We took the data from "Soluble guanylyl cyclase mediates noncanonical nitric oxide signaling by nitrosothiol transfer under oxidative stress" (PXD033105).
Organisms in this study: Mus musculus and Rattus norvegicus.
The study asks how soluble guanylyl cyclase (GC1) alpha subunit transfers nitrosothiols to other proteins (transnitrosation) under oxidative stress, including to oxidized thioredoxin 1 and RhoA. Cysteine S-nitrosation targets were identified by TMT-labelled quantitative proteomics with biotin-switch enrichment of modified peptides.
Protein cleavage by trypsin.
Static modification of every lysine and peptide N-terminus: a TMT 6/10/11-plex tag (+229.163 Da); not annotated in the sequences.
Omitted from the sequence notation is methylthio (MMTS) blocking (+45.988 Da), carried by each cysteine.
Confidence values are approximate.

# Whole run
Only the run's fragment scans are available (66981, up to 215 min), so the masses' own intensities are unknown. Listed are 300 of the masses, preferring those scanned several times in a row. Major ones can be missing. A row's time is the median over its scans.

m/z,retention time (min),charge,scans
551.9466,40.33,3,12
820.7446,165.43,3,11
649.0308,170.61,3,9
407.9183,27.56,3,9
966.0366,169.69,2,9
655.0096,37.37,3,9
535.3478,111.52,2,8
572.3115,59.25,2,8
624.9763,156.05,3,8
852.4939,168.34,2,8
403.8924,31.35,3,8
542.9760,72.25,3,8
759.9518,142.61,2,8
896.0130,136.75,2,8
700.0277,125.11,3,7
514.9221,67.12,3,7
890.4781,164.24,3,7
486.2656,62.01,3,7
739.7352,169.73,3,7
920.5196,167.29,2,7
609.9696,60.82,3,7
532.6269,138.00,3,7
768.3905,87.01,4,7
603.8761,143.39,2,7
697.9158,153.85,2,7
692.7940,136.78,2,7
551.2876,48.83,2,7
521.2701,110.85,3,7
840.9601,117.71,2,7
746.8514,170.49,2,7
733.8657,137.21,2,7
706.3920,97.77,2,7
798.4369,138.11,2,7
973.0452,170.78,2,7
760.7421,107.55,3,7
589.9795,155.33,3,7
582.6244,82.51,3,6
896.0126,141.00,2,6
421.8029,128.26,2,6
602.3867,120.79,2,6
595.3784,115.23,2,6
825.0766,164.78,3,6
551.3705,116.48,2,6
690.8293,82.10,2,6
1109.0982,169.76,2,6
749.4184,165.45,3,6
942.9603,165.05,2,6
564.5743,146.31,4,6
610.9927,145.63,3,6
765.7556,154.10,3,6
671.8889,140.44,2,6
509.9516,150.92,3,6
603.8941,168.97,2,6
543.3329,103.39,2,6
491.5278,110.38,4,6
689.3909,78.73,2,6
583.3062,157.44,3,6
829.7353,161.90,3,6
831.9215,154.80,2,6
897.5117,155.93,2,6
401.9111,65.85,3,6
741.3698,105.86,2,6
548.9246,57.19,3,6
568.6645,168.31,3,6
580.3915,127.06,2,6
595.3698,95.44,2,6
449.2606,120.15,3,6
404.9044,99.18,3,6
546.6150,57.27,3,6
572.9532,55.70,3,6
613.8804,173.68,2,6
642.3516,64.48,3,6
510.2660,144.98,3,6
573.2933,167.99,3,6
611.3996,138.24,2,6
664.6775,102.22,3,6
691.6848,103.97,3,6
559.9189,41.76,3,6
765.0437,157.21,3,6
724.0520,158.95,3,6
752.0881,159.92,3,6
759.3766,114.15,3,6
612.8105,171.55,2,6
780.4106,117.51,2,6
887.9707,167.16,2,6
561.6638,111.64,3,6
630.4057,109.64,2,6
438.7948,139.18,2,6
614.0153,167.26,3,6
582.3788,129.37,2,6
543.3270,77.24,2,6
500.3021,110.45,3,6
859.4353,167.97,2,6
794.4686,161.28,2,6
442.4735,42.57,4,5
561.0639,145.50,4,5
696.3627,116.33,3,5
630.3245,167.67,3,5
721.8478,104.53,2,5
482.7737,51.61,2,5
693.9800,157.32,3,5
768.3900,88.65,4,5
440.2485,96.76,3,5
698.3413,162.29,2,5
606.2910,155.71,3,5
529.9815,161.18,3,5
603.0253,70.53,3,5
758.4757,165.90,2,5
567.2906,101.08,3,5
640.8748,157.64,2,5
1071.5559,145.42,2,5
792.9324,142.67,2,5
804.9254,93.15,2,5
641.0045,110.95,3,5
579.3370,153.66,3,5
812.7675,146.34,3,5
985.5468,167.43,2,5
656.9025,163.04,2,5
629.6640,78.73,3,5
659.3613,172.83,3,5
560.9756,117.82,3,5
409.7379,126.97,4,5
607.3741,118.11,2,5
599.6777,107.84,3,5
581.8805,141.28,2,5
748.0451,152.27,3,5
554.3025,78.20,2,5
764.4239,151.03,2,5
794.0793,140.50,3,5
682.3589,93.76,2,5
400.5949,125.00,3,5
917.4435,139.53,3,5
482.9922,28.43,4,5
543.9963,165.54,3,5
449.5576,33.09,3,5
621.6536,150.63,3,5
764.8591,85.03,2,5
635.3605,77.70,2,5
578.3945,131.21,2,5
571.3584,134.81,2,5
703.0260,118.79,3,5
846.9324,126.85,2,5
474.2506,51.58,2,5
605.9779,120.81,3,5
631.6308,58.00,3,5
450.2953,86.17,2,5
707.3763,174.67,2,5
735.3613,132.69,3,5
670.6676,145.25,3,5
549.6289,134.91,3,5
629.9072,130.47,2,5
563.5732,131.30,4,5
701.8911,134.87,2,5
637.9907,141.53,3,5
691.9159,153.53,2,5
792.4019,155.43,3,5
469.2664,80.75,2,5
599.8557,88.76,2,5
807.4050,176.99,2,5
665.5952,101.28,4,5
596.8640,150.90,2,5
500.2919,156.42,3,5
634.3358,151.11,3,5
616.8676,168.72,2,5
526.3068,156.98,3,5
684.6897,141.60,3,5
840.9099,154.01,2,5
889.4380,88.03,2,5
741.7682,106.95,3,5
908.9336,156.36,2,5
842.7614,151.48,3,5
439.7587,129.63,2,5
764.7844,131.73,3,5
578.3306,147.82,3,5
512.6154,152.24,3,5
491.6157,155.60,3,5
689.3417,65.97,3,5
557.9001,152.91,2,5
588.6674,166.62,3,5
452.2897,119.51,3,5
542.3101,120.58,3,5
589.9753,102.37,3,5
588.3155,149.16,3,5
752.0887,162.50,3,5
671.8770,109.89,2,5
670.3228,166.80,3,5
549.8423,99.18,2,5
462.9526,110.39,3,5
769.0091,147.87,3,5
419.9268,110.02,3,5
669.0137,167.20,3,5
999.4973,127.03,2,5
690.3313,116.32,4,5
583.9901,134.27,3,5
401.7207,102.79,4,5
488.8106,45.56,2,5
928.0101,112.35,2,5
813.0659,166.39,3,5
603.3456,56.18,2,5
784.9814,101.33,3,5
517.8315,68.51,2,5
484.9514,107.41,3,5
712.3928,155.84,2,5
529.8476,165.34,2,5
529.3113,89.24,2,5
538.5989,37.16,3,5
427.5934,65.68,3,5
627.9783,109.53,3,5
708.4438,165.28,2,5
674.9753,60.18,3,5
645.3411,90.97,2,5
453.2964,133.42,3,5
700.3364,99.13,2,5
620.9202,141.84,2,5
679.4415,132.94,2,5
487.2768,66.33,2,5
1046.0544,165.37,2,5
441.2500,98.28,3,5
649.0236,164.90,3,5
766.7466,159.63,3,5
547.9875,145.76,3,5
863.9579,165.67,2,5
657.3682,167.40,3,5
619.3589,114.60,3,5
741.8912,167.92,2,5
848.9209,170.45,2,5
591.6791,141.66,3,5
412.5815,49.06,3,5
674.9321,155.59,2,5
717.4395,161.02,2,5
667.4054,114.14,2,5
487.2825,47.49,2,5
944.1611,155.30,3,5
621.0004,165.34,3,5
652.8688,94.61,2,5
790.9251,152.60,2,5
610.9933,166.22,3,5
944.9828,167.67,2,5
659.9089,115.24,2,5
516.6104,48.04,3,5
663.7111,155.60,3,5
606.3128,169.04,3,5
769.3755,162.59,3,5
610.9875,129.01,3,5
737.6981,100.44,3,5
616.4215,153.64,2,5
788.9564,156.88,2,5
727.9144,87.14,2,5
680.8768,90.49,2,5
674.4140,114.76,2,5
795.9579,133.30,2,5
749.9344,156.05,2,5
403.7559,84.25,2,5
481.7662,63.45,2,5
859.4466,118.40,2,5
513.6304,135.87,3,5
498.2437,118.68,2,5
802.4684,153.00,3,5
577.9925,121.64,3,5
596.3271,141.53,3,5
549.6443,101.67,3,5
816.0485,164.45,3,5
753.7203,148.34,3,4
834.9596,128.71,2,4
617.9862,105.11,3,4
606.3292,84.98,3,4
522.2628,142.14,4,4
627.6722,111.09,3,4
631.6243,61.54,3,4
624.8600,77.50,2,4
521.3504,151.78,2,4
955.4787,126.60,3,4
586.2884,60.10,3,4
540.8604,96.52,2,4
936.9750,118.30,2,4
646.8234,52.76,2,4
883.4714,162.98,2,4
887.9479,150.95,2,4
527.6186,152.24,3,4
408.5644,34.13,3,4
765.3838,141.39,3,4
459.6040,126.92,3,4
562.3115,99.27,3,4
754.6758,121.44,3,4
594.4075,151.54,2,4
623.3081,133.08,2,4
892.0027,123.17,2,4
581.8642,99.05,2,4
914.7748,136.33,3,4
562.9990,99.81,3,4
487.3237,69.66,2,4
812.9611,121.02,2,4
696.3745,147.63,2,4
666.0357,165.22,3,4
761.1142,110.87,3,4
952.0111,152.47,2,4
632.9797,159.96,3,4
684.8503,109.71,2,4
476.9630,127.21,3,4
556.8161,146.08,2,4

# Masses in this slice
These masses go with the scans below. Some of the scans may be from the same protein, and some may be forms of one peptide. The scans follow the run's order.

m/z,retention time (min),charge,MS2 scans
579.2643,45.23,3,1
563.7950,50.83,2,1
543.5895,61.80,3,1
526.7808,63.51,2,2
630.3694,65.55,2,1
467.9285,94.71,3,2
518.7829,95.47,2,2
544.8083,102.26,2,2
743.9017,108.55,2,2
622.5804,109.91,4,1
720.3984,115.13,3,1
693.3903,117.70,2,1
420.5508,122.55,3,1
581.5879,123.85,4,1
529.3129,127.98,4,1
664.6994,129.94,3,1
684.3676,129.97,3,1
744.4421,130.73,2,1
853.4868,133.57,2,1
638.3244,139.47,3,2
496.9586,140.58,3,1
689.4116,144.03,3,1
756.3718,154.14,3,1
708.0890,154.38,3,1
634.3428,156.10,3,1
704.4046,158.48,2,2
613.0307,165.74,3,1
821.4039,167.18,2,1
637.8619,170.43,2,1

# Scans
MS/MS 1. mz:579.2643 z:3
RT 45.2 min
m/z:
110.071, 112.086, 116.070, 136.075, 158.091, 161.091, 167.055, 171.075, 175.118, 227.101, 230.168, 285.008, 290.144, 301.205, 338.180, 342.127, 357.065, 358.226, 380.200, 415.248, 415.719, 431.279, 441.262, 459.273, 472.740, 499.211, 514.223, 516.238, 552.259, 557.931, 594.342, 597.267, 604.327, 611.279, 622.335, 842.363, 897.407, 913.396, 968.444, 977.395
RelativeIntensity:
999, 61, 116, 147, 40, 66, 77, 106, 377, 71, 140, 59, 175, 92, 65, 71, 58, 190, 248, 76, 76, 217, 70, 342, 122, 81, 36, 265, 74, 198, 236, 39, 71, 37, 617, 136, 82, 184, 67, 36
Annotation: 175.12 is y1 +R | 290.14 is y2 +D | 516.24 is y4 +PE | 977.40 is y8 | 301.21 is b1 +A | 358.23 is b2 +G | 459.27 is b3 +T | 622.34 is b4 +Y | 380.20 is b5(2+) +H | 415.72 is b6(2+) +A | 472.74 is b7(2+) +N | 158.09 is y1-17 | 499.21 is y4-17 | 842.36 is y7-64 | 913.40 is y8-64 | 441.26 is b3-18 | 604.33 is b4-18 | 431.28 is a3 | 594.34 is a4 | 557.93 is prec-64(3+) | 227.10 is internal-EP | 342.13 is internal-PED | 110.07 is imm. H | 112.09 is imm. R-17 | 136.08 is imm. Y | 230.17 is cleaved tag
Hits:
  AGTYHANM(ox)EPEDR (prob. 99%)
Source protein: ATP-dependent DNA helicase Q1 (Recql, Q6AYJ1, Rattus norvegicus)

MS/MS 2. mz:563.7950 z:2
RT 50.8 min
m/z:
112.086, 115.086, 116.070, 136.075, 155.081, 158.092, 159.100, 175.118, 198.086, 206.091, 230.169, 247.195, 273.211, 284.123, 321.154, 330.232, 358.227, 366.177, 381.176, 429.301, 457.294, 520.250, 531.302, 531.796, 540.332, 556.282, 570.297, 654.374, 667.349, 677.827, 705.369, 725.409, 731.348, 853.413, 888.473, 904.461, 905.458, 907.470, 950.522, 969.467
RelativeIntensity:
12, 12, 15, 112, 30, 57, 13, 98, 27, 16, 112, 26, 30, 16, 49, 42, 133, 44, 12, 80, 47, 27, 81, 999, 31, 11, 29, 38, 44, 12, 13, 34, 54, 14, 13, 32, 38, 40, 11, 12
Annotation: 175.12 is y1 +R | 358.23 is b1 +Q | 457.29 is b2 +V | 158.09 is y1-17 | 321.15 is y2-17 | 705.37 is y6-64 | 540.33 is b3-64 | 654.37 is b4-64 | 888.47 is b6-64 | 330.23 is a1 | 429.30 is a2 | 531.80 is prec-64(2+) | 112.09 is imm. R-17 | 136.08 is imm. Y | 230.17 is cleaved tag
Hits:
  QVM(ox)NAYR (prob. 90%)
Source protein: BOS complex subunit NCLN (Ncln, Q5XIA1, Rattus norvegicus)

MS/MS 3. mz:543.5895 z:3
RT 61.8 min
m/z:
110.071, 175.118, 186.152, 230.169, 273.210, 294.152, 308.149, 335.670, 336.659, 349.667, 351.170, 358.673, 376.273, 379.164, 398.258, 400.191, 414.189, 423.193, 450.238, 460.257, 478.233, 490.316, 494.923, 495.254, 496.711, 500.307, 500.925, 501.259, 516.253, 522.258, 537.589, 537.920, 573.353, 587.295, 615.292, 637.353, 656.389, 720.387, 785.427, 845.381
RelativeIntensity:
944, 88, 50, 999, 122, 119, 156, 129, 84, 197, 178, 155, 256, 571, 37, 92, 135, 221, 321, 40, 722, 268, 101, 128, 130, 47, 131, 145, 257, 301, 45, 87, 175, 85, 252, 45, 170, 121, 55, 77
Annotation: 376.27 is y1 +K | 490.32 is y2 +N | 637.35 is y3 +M(ox) | 379.16 is b1 +C | 478.23 is b2 +V | 615.29 is b3 +H | 308.15 is b3(2+) | 358.67 is b4(2+) +T | 845.38 is b5 +E | 423.19 is b5(2+) | 496.71 is b6(2+) +M(ox) | 573.35 is y3-64 | 720.39 is y4-64 | 349.67 is b4-18(2+) | 414.19 is b5-18(2+) | 351.17 is a1 | 450.24 is a2 | 587.30 is a3 | 522.26 is prec-64(3+) | 537.59 is prec-18(3+) | 537.92 is prec-17(3+) | 110.07 is imm. H | 230.17 is cleaved tag
Hits:
  CVHTEM(ox)M(ox)NK (prob. 99%)
Source protein: ATP-dependent DNA helicase Q1 (Recql, Q6AYJ1, Rattus norvegicus)

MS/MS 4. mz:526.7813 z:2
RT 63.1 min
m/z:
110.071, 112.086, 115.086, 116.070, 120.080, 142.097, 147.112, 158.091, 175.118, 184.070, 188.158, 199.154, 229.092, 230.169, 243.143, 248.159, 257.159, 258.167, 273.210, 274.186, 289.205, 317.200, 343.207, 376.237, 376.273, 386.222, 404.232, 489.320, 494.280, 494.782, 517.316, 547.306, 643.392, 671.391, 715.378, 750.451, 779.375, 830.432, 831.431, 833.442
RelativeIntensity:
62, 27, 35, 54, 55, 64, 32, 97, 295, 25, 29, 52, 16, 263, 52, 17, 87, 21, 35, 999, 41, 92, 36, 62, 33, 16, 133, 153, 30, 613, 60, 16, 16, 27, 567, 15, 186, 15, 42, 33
Annotation: 175.12 is y1 +R | 274.19 is y2 +V | 317.20 is b1 +S | 404.23 is b2 +S | 517.32 is b3 +I | 779.38 is b5 +M(ox)D | 158.09 is y1-17 | 257.16 is y2-17 | 386.22 is b2-18 | 715.38 is b5-64 | 289.21 is a1 | 376.24 is a2 | 489.32 is a3 | 494.78 is prec-64(2+) | 112.09 is imm. R-17 | 230.17 is cleaved tag
Hits:
  SSIM(ox)DVR (prob. 99%)
Source protein: BOS complex subunit NCLN (Ncln, Q5XIA1, Rattus norvegicus)

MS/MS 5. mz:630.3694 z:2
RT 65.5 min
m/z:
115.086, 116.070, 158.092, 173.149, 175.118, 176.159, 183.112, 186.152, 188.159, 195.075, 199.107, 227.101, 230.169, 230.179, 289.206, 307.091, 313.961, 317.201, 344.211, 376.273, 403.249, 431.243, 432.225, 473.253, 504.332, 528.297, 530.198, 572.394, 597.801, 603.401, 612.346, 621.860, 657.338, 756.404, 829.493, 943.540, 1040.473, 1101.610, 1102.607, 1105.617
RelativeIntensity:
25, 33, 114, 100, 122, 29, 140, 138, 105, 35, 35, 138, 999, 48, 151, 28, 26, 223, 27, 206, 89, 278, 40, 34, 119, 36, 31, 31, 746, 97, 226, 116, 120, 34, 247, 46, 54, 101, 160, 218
Annotation: 376.27 is y1 +K | 504.33 is y2 +Q | 603.40 is y3 +V | 829.49 is y5 +PE | 943.54 is y6 +N | 317.20 is b1 +S | 431.24 is b2 +N | 528.30 is b3 +P | 657.34 is b4 +E | 756.40 is b5 +V | 289.21 is a1 | 403.25 is a2 | 621.86 is prec-17(2+) | 230.17 is cleaved tag
Hits:
  SNPEVQK (prob. 99%)
Source protein: Kelch-like protein 41 (Klhl41, Q9ER30, Rattus norvegicus)

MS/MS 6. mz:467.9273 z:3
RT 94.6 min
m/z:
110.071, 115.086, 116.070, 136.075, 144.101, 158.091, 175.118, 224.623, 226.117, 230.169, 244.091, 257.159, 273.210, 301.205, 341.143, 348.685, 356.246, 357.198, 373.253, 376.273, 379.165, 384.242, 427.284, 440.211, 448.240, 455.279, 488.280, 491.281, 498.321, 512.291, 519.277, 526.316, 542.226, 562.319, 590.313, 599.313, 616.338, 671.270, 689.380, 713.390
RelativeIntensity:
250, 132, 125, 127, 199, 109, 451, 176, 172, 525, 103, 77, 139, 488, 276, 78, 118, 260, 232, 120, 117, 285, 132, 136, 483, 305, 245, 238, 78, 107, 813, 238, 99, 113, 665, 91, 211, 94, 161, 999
Annotation: 175.12 is y1 +R | 373.25 is y3 +VV | 488.28 is y4 +D | 616.34 is y5 +Q | 713.39 is y6 +P | 357.20 is y6(2+) | 301.21 is b1 +A | 448.24 is b2 +M(ox) | 519.28 is b3 +A | 590.31 is b4 +A | 689.38 is b5 +V | 158.09 is y1-17 | 257.16 is y2-17 | 599.31 is y5-17 | 348.69 is y6-17(2+) | 384.24 is b2-64 | 455.28 is b3-64 | 526.32 is b4-64 | 273.21 is a1 | 491.28 is a3 | 562.32 is a4 | 226.12 is internal-PQ | 244.09 is internal-QD | 341.14 is internal-PQD | 440.21 is internal-VPQD | 230.17 is cleaved tag
Hits:
  AM(ox)AAVPQDVVR (prob. 99%)
Source protein: BOS complex subunit NCLN (Ncln, Q5XIA1, Rattus norvegicus)

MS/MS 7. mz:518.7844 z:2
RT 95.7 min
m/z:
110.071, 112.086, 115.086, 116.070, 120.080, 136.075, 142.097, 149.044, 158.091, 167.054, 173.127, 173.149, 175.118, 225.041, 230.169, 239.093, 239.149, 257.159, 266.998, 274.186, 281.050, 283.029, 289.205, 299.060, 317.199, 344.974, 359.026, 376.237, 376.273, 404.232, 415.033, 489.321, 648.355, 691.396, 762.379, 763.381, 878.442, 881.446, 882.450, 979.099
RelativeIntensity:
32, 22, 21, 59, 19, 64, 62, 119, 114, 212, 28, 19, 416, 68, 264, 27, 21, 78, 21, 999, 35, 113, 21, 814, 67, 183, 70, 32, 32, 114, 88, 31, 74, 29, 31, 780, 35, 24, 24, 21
Against scan 4, the neutral mass is about 15.99 Da lighter. Recurring here: that scan's b1, b2, y1 and y2. Moved by the same mass: scan 4's b5 to 763.38.
Annotation: 175.12 is y1 +R | 274.19 is y2 +V | 317.20 is b1 +S | 404.23 is b2 +S | 648.36 is b4 +IM | 763.38 is b5 +D | 158.09 is y1-17 | 257.16 is y2-17 | 289.21 is a1 | 376.24 is a2 | 489.32 is a3 | 112.09 is imm. R-17 | 230.17 is cleaved tag
Hits:
  SSIMDVR (prob. 95%)
Source protein: BOS complex subunit NCLN (Ncln, Q5XIA1, Rattus norvegicus)

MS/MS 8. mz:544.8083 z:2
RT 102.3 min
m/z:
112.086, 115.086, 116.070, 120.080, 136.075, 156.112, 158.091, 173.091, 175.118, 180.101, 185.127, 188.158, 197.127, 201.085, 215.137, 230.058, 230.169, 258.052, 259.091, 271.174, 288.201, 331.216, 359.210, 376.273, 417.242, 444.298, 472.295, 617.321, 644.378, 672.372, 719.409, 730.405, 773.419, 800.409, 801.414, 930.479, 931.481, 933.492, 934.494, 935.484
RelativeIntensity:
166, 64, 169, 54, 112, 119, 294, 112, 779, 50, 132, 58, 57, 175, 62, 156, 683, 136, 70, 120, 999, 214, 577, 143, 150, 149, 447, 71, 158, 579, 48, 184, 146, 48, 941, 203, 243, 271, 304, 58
Annotation: 175.12 is y1 +R | 288.20 is y2 +L | 417.24 is y3 +E | 617.32 is y5 +AE | 730.41 is y6 +L | 359.21 is b1 +E | 472.30 is b2 +L | 672.37 is b4 +AE | 801.41 is b5 +E | 158.09 is y1-17 | 271.17 is y2-17 | 331.22 is a1 | 444.30 is a2 | 644.38 is a4 | 773.42 is a5 | 173.09 is internal-AE-28 | 185.13 is internal-LA | 201.09 is internal-AE | 259.09 is internal-EE | 112.09 is imm. R-17 | 230.17 is cleaved tag
Hits:
  ELAEELR (prob. 95%)
Source protein: Kelch-like protein 41 (Klhl41, Q9ER30, Rattus norvegicus)

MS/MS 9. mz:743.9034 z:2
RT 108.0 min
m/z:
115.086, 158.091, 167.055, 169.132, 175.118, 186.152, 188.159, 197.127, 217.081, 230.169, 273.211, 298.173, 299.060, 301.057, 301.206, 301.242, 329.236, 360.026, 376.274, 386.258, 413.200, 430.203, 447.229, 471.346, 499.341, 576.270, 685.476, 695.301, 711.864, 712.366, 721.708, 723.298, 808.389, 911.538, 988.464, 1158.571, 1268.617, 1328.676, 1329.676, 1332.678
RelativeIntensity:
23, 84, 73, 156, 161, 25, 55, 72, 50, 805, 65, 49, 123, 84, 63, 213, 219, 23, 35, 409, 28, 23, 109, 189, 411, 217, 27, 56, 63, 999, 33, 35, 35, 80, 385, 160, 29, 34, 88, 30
Annotation: 175.12 is y1 +R | 447.23 is y4 +NGT | 576.27 is y5 +E | 988.46 is y9 | 1158.57 is y11 +GI | 329.24 is b1 +V | 386.26 is b2 +G | 499.34 is b3 +I | 911.54 is b7 | 158.09 is y1-17 | 430.20 is y4-17 | 301.24 is a1 | 471.35 is a3 | 169.13 is internal-PV-28 | 197.13 is internal-PV | 217.08 is internal-TD | 298.17 is internal-PVT | 413.20 is internal-PVTD | 230.17 is cleaved tag
Hits:
  VGIPVTDENGTR (prob. 99%)
Source protein: Sideroflexin-1 (Sfxn1, Q99JR1, Mus musculus)

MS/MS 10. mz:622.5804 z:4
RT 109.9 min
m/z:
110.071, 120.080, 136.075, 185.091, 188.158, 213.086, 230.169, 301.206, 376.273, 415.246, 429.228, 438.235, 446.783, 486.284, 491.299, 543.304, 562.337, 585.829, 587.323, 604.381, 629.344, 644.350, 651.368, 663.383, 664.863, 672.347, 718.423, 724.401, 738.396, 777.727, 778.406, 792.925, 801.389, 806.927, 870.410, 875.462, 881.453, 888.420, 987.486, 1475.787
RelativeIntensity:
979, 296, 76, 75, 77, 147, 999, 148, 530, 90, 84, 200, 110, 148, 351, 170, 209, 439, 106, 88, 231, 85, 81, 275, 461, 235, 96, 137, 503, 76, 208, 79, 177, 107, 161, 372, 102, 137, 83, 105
Annotation: 376.27 is y1 +K | 562.34 is y3 +GE | 663.38 is y4 +T | 778.41 is y5 +D | 875.46 is y6 +P | 438.24 is y6(2+) | 301.21 is b1 +A | 446.78 is b4(2+) +KYA | 585.83 is b6(2+) +YD | 629.34 is b7(2+) +S | 664.86 is b8(2+) +A | 1475.79 is b9 +F | 738.40 is b9(2+) | 806.93 is b10(2+) +H | 429.23 is y6-18(2+) | 185.09 is internal-PD-28 | 213.09 is internal-PD | 110.07 is imm. H | 120.08 is imm. F | 136.08 is imm. Y | 230.17 is cleaved tag
Hits:
  AKYAYDSAFHPDTGEK (prob. 99%)
Source protein: Sideroflexin-1 (Sfxn1, Q99JR1, Mus musculus)

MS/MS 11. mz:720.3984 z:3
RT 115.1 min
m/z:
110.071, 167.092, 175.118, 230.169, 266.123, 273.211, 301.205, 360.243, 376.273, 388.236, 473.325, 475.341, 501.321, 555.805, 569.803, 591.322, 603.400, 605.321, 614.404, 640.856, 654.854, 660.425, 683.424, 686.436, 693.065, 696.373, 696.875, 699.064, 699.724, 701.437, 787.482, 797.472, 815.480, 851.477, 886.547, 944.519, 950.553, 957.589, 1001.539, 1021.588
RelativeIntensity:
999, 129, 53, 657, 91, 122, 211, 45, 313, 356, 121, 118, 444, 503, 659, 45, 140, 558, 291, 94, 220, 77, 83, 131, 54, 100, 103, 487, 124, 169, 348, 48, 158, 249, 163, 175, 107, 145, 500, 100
Annotation: 376.27 is y1 +K | 475.34 is y2 +V | 603.40 is y3 +Q | 851.48 is y5 +TM(ox) | 950.55 is y6 +V | 1021.59 is y7 +A | 591.32 is y14(3+) | 301.21 is b1 +A | 388.24 is b2 +S | 501.32 is b3 +L | 614.40 is b4 +L | 701.44 is b5 +S | 815.48 is b6 +N | 944.52 is b7 +E | 1001.54 is b8 +G | 569.80 is b9(2+) +H | 605.32 is b10(2+) +A | 654.85 is b11(2+) +V | 686.44 is y4-64 | 886.55 is y6-64 | 957.59 is y7-64 | 683.42 is b5-18 | 797.47 is b6-18 | 696.37 is b12-18(2+) | 273.21 is a1 | 360.24 is a2 | 473.33 is a3 | 787.48 is a6 | 699.06 is prec-64(3+) | 266.12 is internal-GHA | 110.07 is imm. H | 230.17 is cleaved tag | 696.88 is b12-18(2+)+i
Hits:
  ASLLSNEGHAVTM(ox)QVK (prob. 99%)
Source protein: ATP-dependent DNA helicase Q1 (Recql, Q6AYJ1, Rattus norvegicus)

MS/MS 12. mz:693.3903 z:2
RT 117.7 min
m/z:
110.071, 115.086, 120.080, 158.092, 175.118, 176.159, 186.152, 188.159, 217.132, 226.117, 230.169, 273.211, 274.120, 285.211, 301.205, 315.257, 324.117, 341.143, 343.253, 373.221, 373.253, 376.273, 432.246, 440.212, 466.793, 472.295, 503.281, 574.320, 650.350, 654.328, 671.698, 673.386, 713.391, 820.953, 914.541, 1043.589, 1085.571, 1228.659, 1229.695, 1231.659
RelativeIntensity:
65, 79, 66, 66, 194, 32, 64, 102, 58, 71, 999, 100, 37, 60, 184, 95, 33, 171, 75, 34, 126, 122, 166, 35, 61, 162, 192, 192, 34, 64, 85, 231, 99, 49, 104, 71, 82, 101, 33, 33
Against scan 6, the neutral mass is about 15.99 Da lighter. Recurring here: that scan's b1, y1, y3 and y6. Shifted by that mass: scan 6's b2 to 432.25, b3 to 503.28, b4 to 574.32, b5 to 673.39.
Annotation: 175.12 is y1 +R | 373.25 is y3 +VV | 713.39 is y6 +PQD | 1085.57 is y10 | 301.21 is b1 +A | 432.25 is b2 +M | 503.28 is b3 +A | 574.32 is b4 +A | 673.39 is b5 +V | 158.09 is y1-17 | 273.21 is a1 | 274.12 is internal-MAA | 341.14 is internal-PQD | 440.21 is internal-VPQD | 230.17 is cleaved tag
Hits:
  AMAAVPQDVVR (prob. 99%)
Source protein: BOS complex subunit NCLN (Ncln, Q5XIA1, Rattus norvegicus)

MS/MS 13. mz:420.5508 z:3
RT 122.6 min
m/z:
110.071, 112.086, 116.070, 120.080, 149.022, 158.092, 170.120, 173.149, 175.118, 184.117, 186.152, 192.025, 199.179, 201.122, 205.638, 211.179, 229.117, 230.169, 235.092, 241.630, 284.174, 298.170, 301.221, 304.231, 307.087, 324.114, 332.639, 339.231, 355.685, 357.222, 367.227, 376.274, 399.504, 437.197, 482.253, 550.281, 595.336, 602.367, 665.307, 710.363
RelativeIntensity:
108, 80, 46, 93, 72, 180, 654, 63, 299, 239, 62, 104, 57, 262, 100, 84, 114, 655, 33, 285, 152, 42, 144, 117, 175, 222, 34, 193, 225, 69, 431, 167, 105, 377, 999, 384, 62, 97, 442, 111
Annotation: 175.12 is y1 +R | 324.11 is y2 +C | 437.20 is y3 +I | 550.28 is y4 +L | 665.31 is y5 +D | 367.23 is b1 +H | 184.12 is b1(2+) | 482.25 is b2 +D | 241.63 is b2(2+) | 595.34 is b3 +L | 298.17 is b3(2+) | 710.36 is b4 +D | 355.69 is b4(2+) | 158.09 is y1-17 | 307.09 is y2-17 | 339.23 is a1 | 201.12 is internal-DL-28 | 229.12 is internal-DL | 110.07 is imm. H | 112.09 is imm. R-17 | 230.17 is cleaved tag
Hits:
  HDLDLICR (prob. 99%)
Source protein: Serine/threonine-protein phosphatase PP1-alpha catalytic subunit (Ppp1ca, P62138, Rattus norvegicus) (or a close relative)

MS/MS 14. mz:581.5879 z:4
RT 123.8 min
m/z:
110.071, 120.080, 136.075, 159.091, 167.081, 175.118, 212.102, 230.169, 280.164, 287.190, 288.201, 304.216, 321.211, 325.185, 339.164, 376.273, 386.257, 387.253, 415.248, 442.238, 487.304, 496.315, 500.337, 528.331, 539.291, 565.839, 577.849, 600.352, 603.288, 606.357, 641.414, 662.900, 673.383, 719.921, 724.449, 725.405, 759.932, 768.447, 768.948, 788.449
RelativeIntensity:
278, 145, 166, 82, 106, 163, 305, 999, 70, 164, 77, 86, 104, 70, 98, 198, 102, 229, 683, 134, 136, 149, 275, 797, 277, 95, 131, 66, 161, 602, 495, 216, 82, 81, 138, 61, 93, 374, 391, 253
Annotation: 376.27 is y1 +K | 496.32 is y5(2+) | 577.85 is y6(2+) +Y | 606.36 is y7(2+) +G | 662.90 is y8(2+) +I | 719.92 is y9(2+) +N | 768.45 is y10(2+) +P | 287.19 is b1 +G | 415.25 is b2 +Q | 528.33 is b3 +I | 641.41 is b4 +L | 788.45 is b5 +M(ox) | 759.93 is y10-17(2+) | 724.45 is b5-64 | 387.25 is a2 | 500.34 is a3 | 212.10 is internal-PN | 325.19 is internal-PNI | 136.08 is imm. Y | 230.17 is cleaved tag | 768.95 is y10(2+)+i
Hits:
  GQILM(ox)PNIGYGSNKK (prob. 99%)
Source protein: Large ribosomal subunit protein eL32 (Rpl32, P62912, Rattus norvegicus)

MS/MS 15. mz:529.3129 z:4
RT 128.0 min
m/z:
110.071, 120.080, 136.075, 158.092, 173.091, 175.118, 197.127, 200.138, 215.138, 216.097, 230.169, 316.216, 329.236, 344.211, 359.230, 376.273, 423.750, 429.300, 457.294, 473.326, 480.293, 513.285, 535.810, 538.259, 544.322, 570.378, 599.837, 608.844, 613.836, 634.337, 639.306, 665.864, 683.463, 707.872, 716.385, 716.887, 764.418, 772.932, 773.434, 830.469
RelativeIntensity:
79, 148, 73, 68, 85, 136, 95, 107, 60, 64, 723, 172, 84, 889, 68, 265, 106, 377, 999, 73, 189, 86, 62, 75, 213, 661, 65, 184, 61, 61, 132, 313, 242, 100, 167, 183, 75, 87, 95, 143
Annotation: 376.27 is y1 +K | 359.23 is y4(2+) +NAR | 423.75 is y5(2+) +E | 480.29 is y6(2+) +L | 544.32 is y7(2+) +Q | 608.84 is y8(2+) +E | 665.86 is y9(2+) +N | 716.39 is y10(2+) +T | 772.93 is y11(2+) +L | 344.21 is b1 +N | 457.29 is b2 +I | 570.38 is b3 +L | 683.46 is b4 +L | 535.81 is y7-17(2+) | 599.84 is y8-18(2+) | 707.87 is y10-17(2+) | 764.42 is y11-17(2+) | 316.22 is a1 | 429.30 is a2 | 197.13 is internal-LT-18 | 215.14 is internal-LT | 216.10 is internal-TN | 230.17 is cleaved tag | 716.89 is y10(2+)+i | 773.43 is y11(2+)+i
Hits:
  NILLTNEQLENARK (prob. 99%)
Source protein: Sideroflexin-1 (Sfxn1, Q99JR1, Mus musculus)

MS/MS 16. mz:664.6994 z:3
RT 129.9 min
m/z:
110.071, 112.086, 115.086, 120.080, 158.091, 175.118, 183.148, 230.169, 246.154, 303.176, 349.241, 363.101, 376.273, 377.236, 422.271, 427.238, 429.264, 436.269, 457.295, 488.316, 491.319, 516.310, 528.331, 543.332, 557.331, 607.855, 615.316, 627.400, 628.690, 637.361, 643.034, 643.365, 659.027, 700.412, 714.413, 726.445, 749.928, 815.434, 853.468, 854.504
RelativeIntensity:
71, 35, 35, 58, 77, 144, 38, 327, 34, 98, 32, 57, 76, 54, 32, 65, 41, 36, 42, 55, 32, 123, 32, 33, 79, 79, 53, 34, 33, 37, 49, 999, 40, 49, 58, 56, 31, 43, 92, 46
Annotation: 175.12 is y1 +R | 246.15 is y2 +A | 377.24 is b1 +F | 436.27 is b5(2+) | 557.33 is b7(2+) +LE | 607.86 is b8(2+) +T | 714.41 is b10(2+) +VN | 749.93 is b11(2+) +A | 158.09 is y1-17 | 615.32 is y6-64 | 815.43 is y8-64 | 516.31 is b2-17 | 726.45 is b4-17 | 854.50 is b5-17 | 349.24 is a1 | 643.37 is prec-64(3+) | 659.03 is prec-17(3+) | 112.09 is imm. R-17 | 120.08 is imm. F | 230.17 is cleaved tag
Hits:
  FRPLQLETVNATM(ox)AR (prob. 99%)
Source protein: ATP-dependent DNA helicase Q1 (Recql, Q6AYJ1, Rattus norvegicus)

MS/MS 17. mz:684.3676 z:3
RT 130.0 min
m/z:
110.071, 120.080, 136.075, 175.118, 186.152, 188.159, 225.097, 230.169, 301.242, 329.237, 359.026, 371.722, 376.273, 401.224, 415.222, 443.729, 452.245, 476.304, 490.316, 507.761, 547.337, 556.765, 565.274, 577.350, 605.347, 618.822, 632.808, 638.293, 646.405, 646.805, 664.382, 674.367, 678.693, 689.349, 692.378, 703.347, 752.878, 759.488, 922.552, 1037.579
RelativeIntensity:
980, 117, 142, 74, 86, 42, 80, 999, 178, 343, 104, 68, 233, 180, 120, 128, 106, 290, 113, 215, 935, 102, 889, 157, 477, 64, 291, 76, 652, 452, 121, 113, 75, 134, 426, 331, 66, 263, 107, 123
Annotation: 376.27 is y1 +K | 490.32 is y2 +N | 547.34 is y3 +G | 646.41 is y4 +V | 759.49 is y5 +L | 922.55 is y6 +Y | 1037.58 is y7 +D | 329.24 is b1 +V | 476.30 is b2 +F | 605.35 is b3 +E | 692.38 is b4 +S | 415.22 is b5(2+) +H | 443.73 is b6(2+) +G | 507.76 is b7(2+) +Q | 565.27 is b8(2+) +D | 646.81 is b9(2+) +Y | 703.35 is b10(2+) +L | 752.88 is b11(2+) +V | 674.37 is b4-18 | 556.77 is b8-17(2+) | 638.29 is b9-17(2+) | 301.24 is a1 | 577.35 is a3 | 664.38 is a4 | 678.69 is prec-17(3+) | 225.10 is internal-SH | 110.07 is imm. H | 120.08 is imm. F | 136.08 is imm. Y | 230.17 is cleaved tag
Hits:
  VFESHGQDYLVGNK (prob. 99%)
Source protein: Glutathione S-transferase A6 (Gsta6, Q6AXY0, Rattus norvegicus)

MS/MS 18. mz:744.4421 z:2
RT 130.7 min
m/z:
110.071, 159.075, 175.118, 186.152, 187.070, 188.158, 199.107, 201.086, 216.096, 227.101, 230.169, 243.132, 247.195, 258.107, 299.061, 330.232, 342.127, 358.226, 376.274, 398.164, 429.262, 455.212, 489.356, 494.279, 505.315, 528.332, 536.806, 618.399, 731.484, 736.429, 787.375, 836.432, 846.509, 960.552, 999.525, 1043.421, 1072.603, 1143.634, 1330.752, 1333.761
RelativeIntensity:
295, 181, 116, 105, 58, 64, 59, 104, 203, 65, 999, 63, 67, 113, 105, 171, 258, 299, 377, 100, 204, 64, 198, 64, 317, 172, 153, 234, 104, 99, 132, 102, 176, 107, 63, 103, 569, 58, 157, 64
Annotation: 376.27 is y1 +K | 489.36 is y2 +L | 960.55 is y7 | 358.23 is b1 +Q | 429.26 is b2 +A | 528.33 is b3 +V | 999.53 is b8 | 330.23 is a1 | 230.17 is cleaved tag
Hits:
  QAVEGLGDLK (prob. 98%)
Source protein: Histidine--tRNA ligase, cytoplasmic (Hars1, Q61035, Mus musculus)

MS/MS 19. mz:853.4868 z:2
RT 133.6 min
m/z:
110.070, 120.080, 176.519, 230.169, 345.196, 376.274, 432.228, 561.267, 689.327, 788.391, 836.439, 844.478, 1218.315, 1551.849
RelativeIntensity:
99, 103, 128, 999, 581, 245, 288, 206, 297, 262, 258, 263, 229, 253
Annotation: 376.27 is y1 +K | 345.20 is b1 +D | 432.23 is b2 +S | 561.27 is b3 +E | 689.33 is b4 +Q | 788.39 is b5 +V | 844.48 is prec-18(2+) | 230.17 is cleaved tag
Hits:
  DSEQVTISLQK (prob. 99%)
Source protein: ATP-dependent DNA helicase Q1 (Recql, Q6AYJ1, Rattus norvegicus)

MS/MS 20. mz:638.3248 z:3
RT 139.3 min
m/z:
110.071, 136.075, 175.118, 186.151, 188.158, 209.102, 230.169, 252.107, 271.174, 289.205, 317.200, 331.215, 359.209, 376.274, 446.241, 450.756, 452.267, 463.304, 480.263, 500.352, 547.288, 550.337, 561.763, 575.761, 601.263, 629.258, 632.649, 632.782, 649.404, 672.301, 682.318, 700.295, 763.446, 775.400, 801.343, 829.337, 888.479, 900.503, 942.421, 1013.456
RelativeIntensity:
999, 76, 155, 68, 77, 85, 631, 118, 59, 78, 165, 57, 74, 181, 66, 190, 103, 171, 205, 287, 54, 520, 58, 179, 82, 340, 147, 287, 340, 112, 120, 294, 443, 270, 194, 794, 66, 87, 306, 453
Annotation: 376.27 is y1 +K | 463.30 is y2 +S | 550.34 is y3 +S | 649.40 is y4 +V | 763.45 is y5 +N | 900.50 is y6 +H | 450.76 is y6(2+) | 317.20 is b1 +S | 480.26 is b2 +Y | 629.26 is b3 +C | 700.30 is b4 +A | 829.34 is b5 +E | 942.42 is b6 +I | 1013.46 is b7 +A | 575.76 is b8(2+) +H | 632.78 is b9(2+) +N | 682.32 is b10(2+) +V | 289.21 is a1 | 452.27 is a2 | 601.26 is a3 | 672.30 is a4 | 801.34 is a5 | 632.65 is prec-17(3+) | 209.10 is internal-AH | 252.11 is internal-HN | 110.07 is imm. H | 136.08 is imm. Y | 230.17 is cleaved tag
Hits:
  SYCAEIAHNVSSK (prob. 99%)
Source protein: Large ribosomal subunit protein eL32 (Rpl32, P62912, Rattus norvegicus)

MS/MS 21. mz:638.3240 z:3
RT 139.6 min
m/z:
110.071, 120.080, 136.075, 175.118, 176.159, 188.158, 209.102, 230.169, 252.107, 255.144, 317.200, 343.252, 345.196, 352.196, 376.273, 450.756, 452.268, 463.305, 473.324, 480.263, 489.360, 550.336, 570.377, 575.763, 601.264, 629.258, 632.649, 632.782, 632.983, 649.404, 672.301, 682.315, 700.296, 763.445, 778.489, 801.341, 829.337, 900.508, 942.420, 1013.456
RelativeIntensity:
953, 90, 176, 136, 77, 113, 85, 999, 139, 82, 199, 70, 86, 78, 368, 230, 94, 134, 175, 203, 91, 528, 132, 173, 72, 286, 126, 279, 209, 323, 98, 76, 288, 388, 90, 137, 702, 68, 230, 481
The same precursor as scan 20 and at about the same time. The peaks in common include scan 20's b10(2+), y1, y2, y3, y4, y5, y6 and y6(2+).
Annotation: 376.27 is y1 +K | 463.31 is y2 +S | 550.34 is y3 +S | 649.40 is y4 +V | 763.45 is y5 +N | 900.51 is y6 +H | 450.76 is y6(2+) | 317.20 is b1 +S | 480.26 is b2 +Y | 629.26 is b3 +C | 700.30 is b4 +A | 829.34 is b5 +E | 942.42 is b6 +I | 1013.46 is b7 +A | 575.76 is b8(2+) +H | 632.78 is b9(2+) +N | 682.32 is b10(2+) +V | 452.27 is a2 | 601.26 is a3 | 672.30 is a4 | 801.34 is a5 | 632.65 is prec-17(3+) | 209.10 is internal-AH | 252.11 is internal-HN | 110.07 is imm. H | 136.08 is imm. Y | 230.17 is cleaved tag | 632.98 is prec-17(3+)+i
Hits:
  SYCAEIAHNVSSK (prob. 99%)
Source protein: Large ribosomal subunit protein eL32 (Rpl32, P62912, Rattus norvegicus)

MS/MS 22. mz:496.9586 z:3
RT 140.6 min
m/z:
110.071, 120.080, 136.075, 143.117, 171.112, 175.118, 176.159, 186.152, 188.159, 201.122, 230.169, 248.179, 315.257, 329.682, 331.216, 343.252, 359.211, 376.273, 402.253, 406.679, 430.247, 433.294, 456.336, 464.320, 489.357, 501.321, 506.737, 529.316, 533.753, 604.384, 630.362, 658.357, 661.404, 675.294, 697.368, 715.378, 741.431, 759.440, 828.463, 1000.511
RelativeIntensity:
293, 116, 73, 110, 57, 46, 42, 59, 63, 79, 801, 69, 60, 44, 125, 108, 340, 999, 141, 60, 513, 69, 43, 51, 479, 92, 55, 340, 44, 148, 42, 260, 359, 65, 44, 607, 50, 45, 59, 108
Against scan 18, this peptide measures about 0.98 Da heavier. Recurring here: that scan's y1 and y2. Shifted by that mass: that scan's b1 to 359.21, b2 to 430.25, b3 to 529.32, b8 to 1000.51.
Annotation: 376.27 is y1 +K | 489.36 is y2 +L | 604.38 is y3 +D | 661.40 is y4 +G | 359.21 is b1 +Q(deam) | 430.25 is b2 +A | 529.32 is b3 +V | 658.36 is b4 +E | 715.38 is b5 +G | 828.46 is b6 +L | 1000.51 is b8 +GD | 697.37 is b5-18 | 331.22 is a1 | 402.25 is a2 | 501.32 is a3 | 630.36 is a4 | 143.12 is internal-AV-28 | 171.11 is internal-AV | 230.17 is cleaved tag
Hits:
  Q(deam)AVEGLGDLK (prob. 99%)
Source protein: Histidine--tRNA ligase, cytoplasmic (Hars1, Q61035, Mus musculus)

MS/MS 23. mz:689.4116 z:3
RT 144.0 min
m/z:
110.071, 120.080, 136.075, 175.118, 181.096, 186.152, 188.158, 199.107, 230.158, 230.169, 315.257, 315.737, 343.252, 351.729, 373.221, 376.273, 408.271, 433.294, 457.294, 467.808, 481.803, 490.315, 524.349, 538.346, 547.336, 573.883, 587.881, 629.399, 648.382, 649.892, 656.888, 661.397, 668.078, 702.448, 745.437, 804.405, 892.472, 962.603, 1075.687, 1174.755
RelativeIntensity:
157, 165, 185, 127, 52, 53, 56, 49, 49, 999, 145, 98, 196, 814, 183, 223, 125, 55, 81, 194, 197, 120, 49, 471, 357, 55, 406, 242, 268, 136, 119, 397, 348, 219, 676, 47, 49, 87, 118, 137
Annotation: 376.27 is y1 +K | 433.29 is y2 +G | 490.32 is y3 +G | 547.34 is y4 +G | 648.38 is y5 +T | 745.44 is y6 +P | 373.22 is y6(2+) | 892.47 is y7 +M(ox) | 702.45 is b2 +KD | 351.73 is b2(2+) | 408.27 is b3(2+) +I | 962.60 is b4 +F | 481.80 is b4(2+) | 1075.69 is b5 +L | 538.35 is b5(2+) | 1174.76 is b6 +V | 587.88 is b6(2+) | 661.40 is b7(2+) +M(ox) | 668.08 is prec-64(3+) | 181.10 is internal-PT-18 | 199.11 is internal-PT | 120.08 is imm. F | 230.17 is cleaved tag
Hits:
  KDIFLVM(ox)PTGGGK (prob. 99%)
Source protein: ATP-dependent DNA helicase Q1 (Recql, Q6AYJ1, Rattus norvegicus)

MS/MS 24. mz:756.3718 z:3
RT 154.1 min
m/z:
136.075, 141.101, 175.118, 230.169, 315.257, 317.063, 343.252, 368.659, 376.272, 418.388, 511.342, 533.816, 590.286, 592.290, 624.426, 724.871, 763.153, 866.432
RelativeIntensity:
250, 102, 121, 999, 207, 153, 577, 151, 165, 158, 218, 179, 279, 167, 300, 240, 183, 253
Annotation: 175.12 is y1 +R | 590.29 is y5 | 866.43 is y7 +YL | 343.25 is b1 +L | 511.34 is b3 +PA | 624.43 is b4 +I | 315.26 is a1 | 136.08 is imm. Y | 230.17 is cleaved tag
Hits:
  LPAISDQDM(ox)NAYLAEQSR (prob. 90%)
Source protein: Plexin-A2 (Plxna2, P70207, Mus musculus)

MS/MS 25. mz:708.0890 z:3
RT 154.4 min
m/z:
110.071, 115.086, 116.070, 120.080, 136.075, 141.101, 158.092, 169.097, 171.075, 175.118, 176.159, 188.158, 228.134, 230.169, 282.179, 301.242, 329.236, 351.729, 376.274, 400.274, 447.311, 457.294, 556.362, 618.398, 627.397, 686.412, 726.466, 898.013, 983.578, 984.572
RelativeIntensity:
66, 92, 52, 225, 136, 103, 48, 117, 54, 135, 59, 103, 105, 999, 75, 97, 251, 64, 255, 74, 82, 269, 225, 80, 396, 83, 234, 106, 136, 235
Annotation: 376.27 is y1 +K | 618.40 is y3 +LE | 329.24 is b1 +V | 400.27 is b2 +A | 457.29 is b3 +G | 556.36 is b4 +V | 627.40 is b5 +A | 726.47 is b6 +V | 686.41 is b12-18(2+) | 301.24 is a1 | 228.13 is internal-AGV | 282.18 is internal-PAL | 230.17 is cleaved tag
Hits:
  VAGVAVPALPREDLEK (prob. 99%)
Source protein: ATP-dependent DNA helicase Q1 (Recql, Q6AYJ1, Rattus norvegicus)

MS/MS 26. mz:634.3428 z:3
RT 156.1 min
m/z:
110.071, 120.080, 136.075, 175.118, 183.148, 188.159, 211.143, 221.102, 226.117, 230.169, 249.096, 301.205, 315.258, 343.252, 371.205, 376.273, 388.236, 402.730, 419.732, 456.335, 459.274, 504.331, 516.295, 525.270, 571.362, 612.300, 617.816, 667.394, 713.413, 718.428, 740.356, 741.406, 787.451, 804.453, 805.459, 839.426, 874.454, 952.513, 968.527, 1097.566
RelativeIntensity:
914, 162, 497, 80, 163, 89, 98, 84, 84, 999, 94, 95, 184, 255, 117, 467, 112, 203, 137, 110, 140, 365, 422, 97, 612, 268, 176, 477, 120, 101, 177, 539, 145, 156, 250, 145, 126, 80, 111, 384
Annotation: 376.27 is y1 +K | 504.33 is y2 +Q | 667.39 is y3 +Y | 804.45 is y4 +H | 402.73 is y4(2+) | 343.25 is b1 +L | 456.34 is b2 +L | 571.36 is b3 +D | 718.43 is b4 +F | 805.46 is b5 +S | 968.53 is b6 +Y | 1097.57 is b7 +E | 617.82 is b8(2+) +H | 787.45 is b5-18 | 315.26 is a1 | 110.07 is imm. H | 120.08 is imm. F | 136.08 is imm. Y | 230.17 is cleaved tag
Hits:
  LLDFSYEHYQK (prob. 99%)
Source protein: BOS complex subunit NCLN (Ncln, Q5XIA1, Rattus norvegicus)

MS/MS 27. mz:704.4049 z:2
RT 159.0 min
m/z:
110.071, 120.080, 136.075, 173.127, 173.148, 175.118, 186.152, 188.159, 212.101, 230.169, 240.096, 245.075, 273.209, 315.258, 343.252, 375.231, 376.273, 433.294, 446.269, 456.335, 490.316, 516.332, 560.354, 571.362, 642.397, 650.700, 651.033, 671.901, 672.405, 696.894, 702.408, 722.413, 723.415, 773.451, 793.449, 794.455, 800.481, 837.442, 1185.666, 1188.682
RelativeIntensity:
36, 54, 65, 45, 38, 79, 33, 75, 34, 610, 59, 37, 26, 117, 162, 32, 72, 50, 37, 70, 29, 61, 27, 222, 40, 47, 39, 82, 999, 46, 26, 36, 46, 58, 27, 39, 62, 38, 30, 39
Annotation: 376.27 is y1 +K | 433.29 is y2 +G | 837.44 is y5 +AWM(ox) | 343.25 is b1 +L | 456.34 is b2 +I | 571.36 is b3 +D | 642.40 is b4 +A | 516.33 is y3-64 | 702.41 is y4-64 | 315.26 is a1 | 672.41 is prec-64(2+) | 230.17 is cleaved tag
Hits:
  LIDAWM(ox)GK (prob. 99%)
Source protein: ATP-dependent DNA helicase Q1 (Recql, Q6AYJ1, Rattus norvegicus)

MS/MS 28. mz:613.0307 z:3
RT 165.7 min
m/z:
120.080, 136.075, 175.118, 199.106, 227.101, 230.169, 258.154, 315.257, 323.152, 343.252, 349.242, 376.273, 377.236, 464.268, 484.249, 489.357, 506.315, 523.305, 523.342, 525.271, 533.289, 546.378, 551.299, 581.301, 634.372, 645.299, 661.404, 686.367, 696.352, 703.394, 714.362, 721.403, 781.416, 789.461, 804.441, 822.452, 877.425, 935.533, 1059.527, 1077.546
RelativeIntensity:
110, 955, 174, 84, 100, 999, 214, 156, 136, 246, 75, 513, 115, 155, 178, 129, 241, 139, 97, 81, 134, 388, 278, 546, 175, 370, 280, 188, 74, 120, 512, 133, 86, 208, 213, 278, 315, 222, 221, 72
Annotation: 376.27 is y1 +K | 489.36 is y2 +L | 546.38 is y3 +G | 661.40 is y4 +D | 789.46 is y5 +Q | 343.25 is b1 +L | 506.32 is b2 +Y | 634.37 is b3 +Q | 721.40 is b4 +S | 822.45 is b5 +T | 935.53 is b6 +L | 703.39 is b4-18 | 804.44 is b5-18 | 315.26 is a1 | 136.08 is imm. Y | 230.17 is cleaved tag
Hits:
  LYQSTLLQDGLK (prob. 99%)
Source protein: Kelch-like protein 41 (Klhl41, Q9ER30, Rattus norvegicus)

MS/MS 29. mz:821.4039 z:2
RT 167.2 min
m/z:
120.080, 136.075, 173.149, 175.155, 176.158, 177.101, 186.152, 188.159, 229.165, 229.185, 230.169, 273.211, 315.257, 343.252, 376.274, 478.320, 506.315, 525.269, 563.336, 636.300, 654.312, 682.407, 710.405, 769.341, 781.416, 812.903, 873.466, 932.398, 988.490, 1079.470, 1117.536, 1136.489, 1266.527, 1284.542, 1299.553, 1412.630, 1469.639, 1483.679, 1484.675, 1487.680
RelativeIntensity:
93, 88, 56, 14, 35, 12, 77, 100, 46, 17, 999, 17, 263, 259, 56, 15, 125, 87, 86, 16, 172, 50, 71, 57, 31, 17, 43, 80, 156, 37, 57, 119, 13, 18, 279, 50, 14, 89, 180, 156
Annotation: 376.27 is y1 +K | 525.27 is y2 +C | 654.31 is y3 +E | 769.34 is y4 +D | 932.40 is y5 +Y | 1079.47 is y6 +F | 1136.49 is y7 +G | 1299.55 is y8 +Y | 343.25 is b1 +I | 506.32 is b2 +Y | 563.34 is b3 +G | 710.41 is b4 +F | 873.47 is b5 +Y | 988.49 is b6 +D | 1117.54 is b7 +E | 1266.53 is b8 +C | 636.30 is y3-18 | 315.26 is a1 | 478.32 is a2 | 682.41 is a4 | 120.08 is imm. F | 136.08 is imm. Y | 230.17 is cleaved tag
Hits:
  IYGFYDECK (prob. 99%)
Source protein: Serine/threonine-protein phosphatase PP1-alpha catalytic subunit (Ppp1ca, P62138, Rattus norvegicus) (or a close relative)

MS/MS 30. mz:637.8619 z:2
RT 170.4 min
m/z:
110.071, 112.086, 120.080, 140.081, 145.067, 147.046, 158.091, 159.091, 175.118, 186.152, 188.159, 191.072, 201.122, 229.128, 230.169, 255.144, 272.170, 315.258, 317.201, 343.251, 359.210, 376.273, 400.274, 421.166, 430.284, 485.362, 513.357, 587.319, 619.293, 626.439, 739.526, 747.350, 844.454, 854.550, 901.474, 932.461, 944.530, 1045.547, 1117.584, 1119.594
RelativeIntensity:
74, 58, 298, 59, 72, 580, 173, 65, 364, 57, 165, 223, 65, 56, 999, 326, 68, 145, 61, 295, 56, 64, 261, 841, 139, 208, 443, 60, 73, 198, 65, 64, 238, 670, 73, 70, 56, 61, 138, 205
Annotation: 175.12 is y1 +R | 272.17 is y2 +P | 421.17 is y3 +C | 932.46 is y8 | 343.25 is b1 +L | 400.27 is b2 +G | 513.36 is b3 +L | 626.44 is b4 +L | 739.53 is b5 +L | 854.55 is b6 +D | 158.09 is y1-17 | 255.14 is y2-17 | 315.26 is a1 | 485.36 is a3 | 112.09 is imm. R-17 | 230.17 is cleaved tag
Hits:
  LGLLLDCPR (prob. 99%)
Source protein: Kelch-like protein 41 (Klhl41, Q9ER30, Rattus norvegicus)

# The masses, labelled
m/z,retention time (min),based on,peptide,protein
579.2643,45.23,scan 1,AGTYHANM(ox)EPEDR,Recql
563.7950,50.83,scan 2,QVM(ox)NAYR,Ncln
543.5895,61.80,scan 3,CVHTEM(ox)M(ox)NK,Recql
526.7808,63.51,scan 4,SSIM(ox)DVR,Ncln
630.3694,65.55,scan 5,SNPEVQK,Klhl41
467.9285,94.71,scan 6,AM(ox)AAVPQDVVR,Ncln
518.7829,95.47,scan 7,SSIMDVR,Ncln
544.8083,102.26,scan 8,ELAEELR,Klhl41
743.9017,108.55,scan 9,VGIPVTDENGTR,Sfxn1
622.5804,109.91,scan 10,AKYAYDSAFHPDTGEK,Sfxn1
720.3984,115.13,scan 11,ASLLSNEGHAVTM(ox)QVK,Recql
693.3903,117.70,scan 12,AMAAVPQDVVR,Ncln
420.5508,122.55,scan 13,HDLDLICR,Ppp1ca (or a close relative)
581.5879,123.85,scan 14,GQILM(ox)PNIGYGSNKK,Rpl32
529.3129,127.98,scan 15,NILLTNEQLENARK,Sfxn1
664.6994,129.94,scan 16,FRPLQLETVNATM(ox)AR,Recql
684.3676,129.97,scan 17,VFESHGQDYLVGNK,Gsta6
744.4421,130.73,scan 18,QAVEGLGDLK,Hars1
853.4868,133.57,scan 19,DSEQVTISLQK,Recql
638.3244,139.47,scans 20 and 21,SYCAEIAHNVSSK,Rpl32
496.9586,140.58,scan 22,Q(deam)AVEGLGDLK,Hars1
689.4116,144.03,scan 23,KDIFLVM(ox)PTGGGK,Recql
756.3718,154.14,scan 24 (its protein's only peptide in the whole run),LPAISDQDM(ox)NAYLAEQSR,Plxna2 (rests on one peptide)
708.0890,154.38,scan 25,VAGVAVPALPREDLEK,Recql
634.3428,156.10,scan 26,LLDFSYEHYQK,Ncln
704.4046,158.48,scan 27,LIDAWM(ox)GK,Recql
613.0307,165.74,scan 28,LYQSTLLQDGLK,Klhl41
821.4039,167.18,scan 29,IYGFYDECK,Ppp1ca (or a close relative)
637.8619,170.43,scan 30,LGLLLDCPR,Klhl41

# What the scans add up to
- Scans 1, 3, 11, 16, 19, 23, 25 and 27: 8 peptides of ATP-dependent DNA helicase Q1 (Recql, Q6AYJ1, Rattus norvegicus). These scans cover residues 92-119, 172-180, 326-336, 341-353, 515-522, 529-544 and 576-591 of its 621 residues.
- Scans 2, 4, 6, 7, 12 and 26: 4 peptides of BOS complex subunit NCLN (Ncln, Q5XIA1, Rattus norvegicus). These scans cover residues 89-99, 115-125, 397-403 and 512-518 of its 563 residues.
- Scans 5, 8, 28 and 30: 4 peptides of Kelch-like protein 41 (Klhl41, Q9ER30, Rattus norvegicus). These scans cover residues 6-24, 141-149 and 244-250 of its 606 residues.
- Scans 9, 10 and 15: 3 peptides of Sideroflexin-1 (Sfxn1, Q99JR1, Mus musculus). These scans cover residues 36-49, 71-86 and 203-214 of its 322 residues.
- Scans 13 and 29: 2 peptides of Serine/threonine-protein phosphatase PP1-alpha catalytic subunit (Ppp1ca, P62138, Rattus norvegicus). These scans cover residues 133-141 and 239-246 of its 330 residues. Each could also come from a close relative.
- Scans 14, 20 and 21: 2 peptides of Large ribosomal subunit protein eL32 (Rpl32, P62912, Rattus norvegicus). These scans cover residues 51-65 and 94-106 of its 135 residues.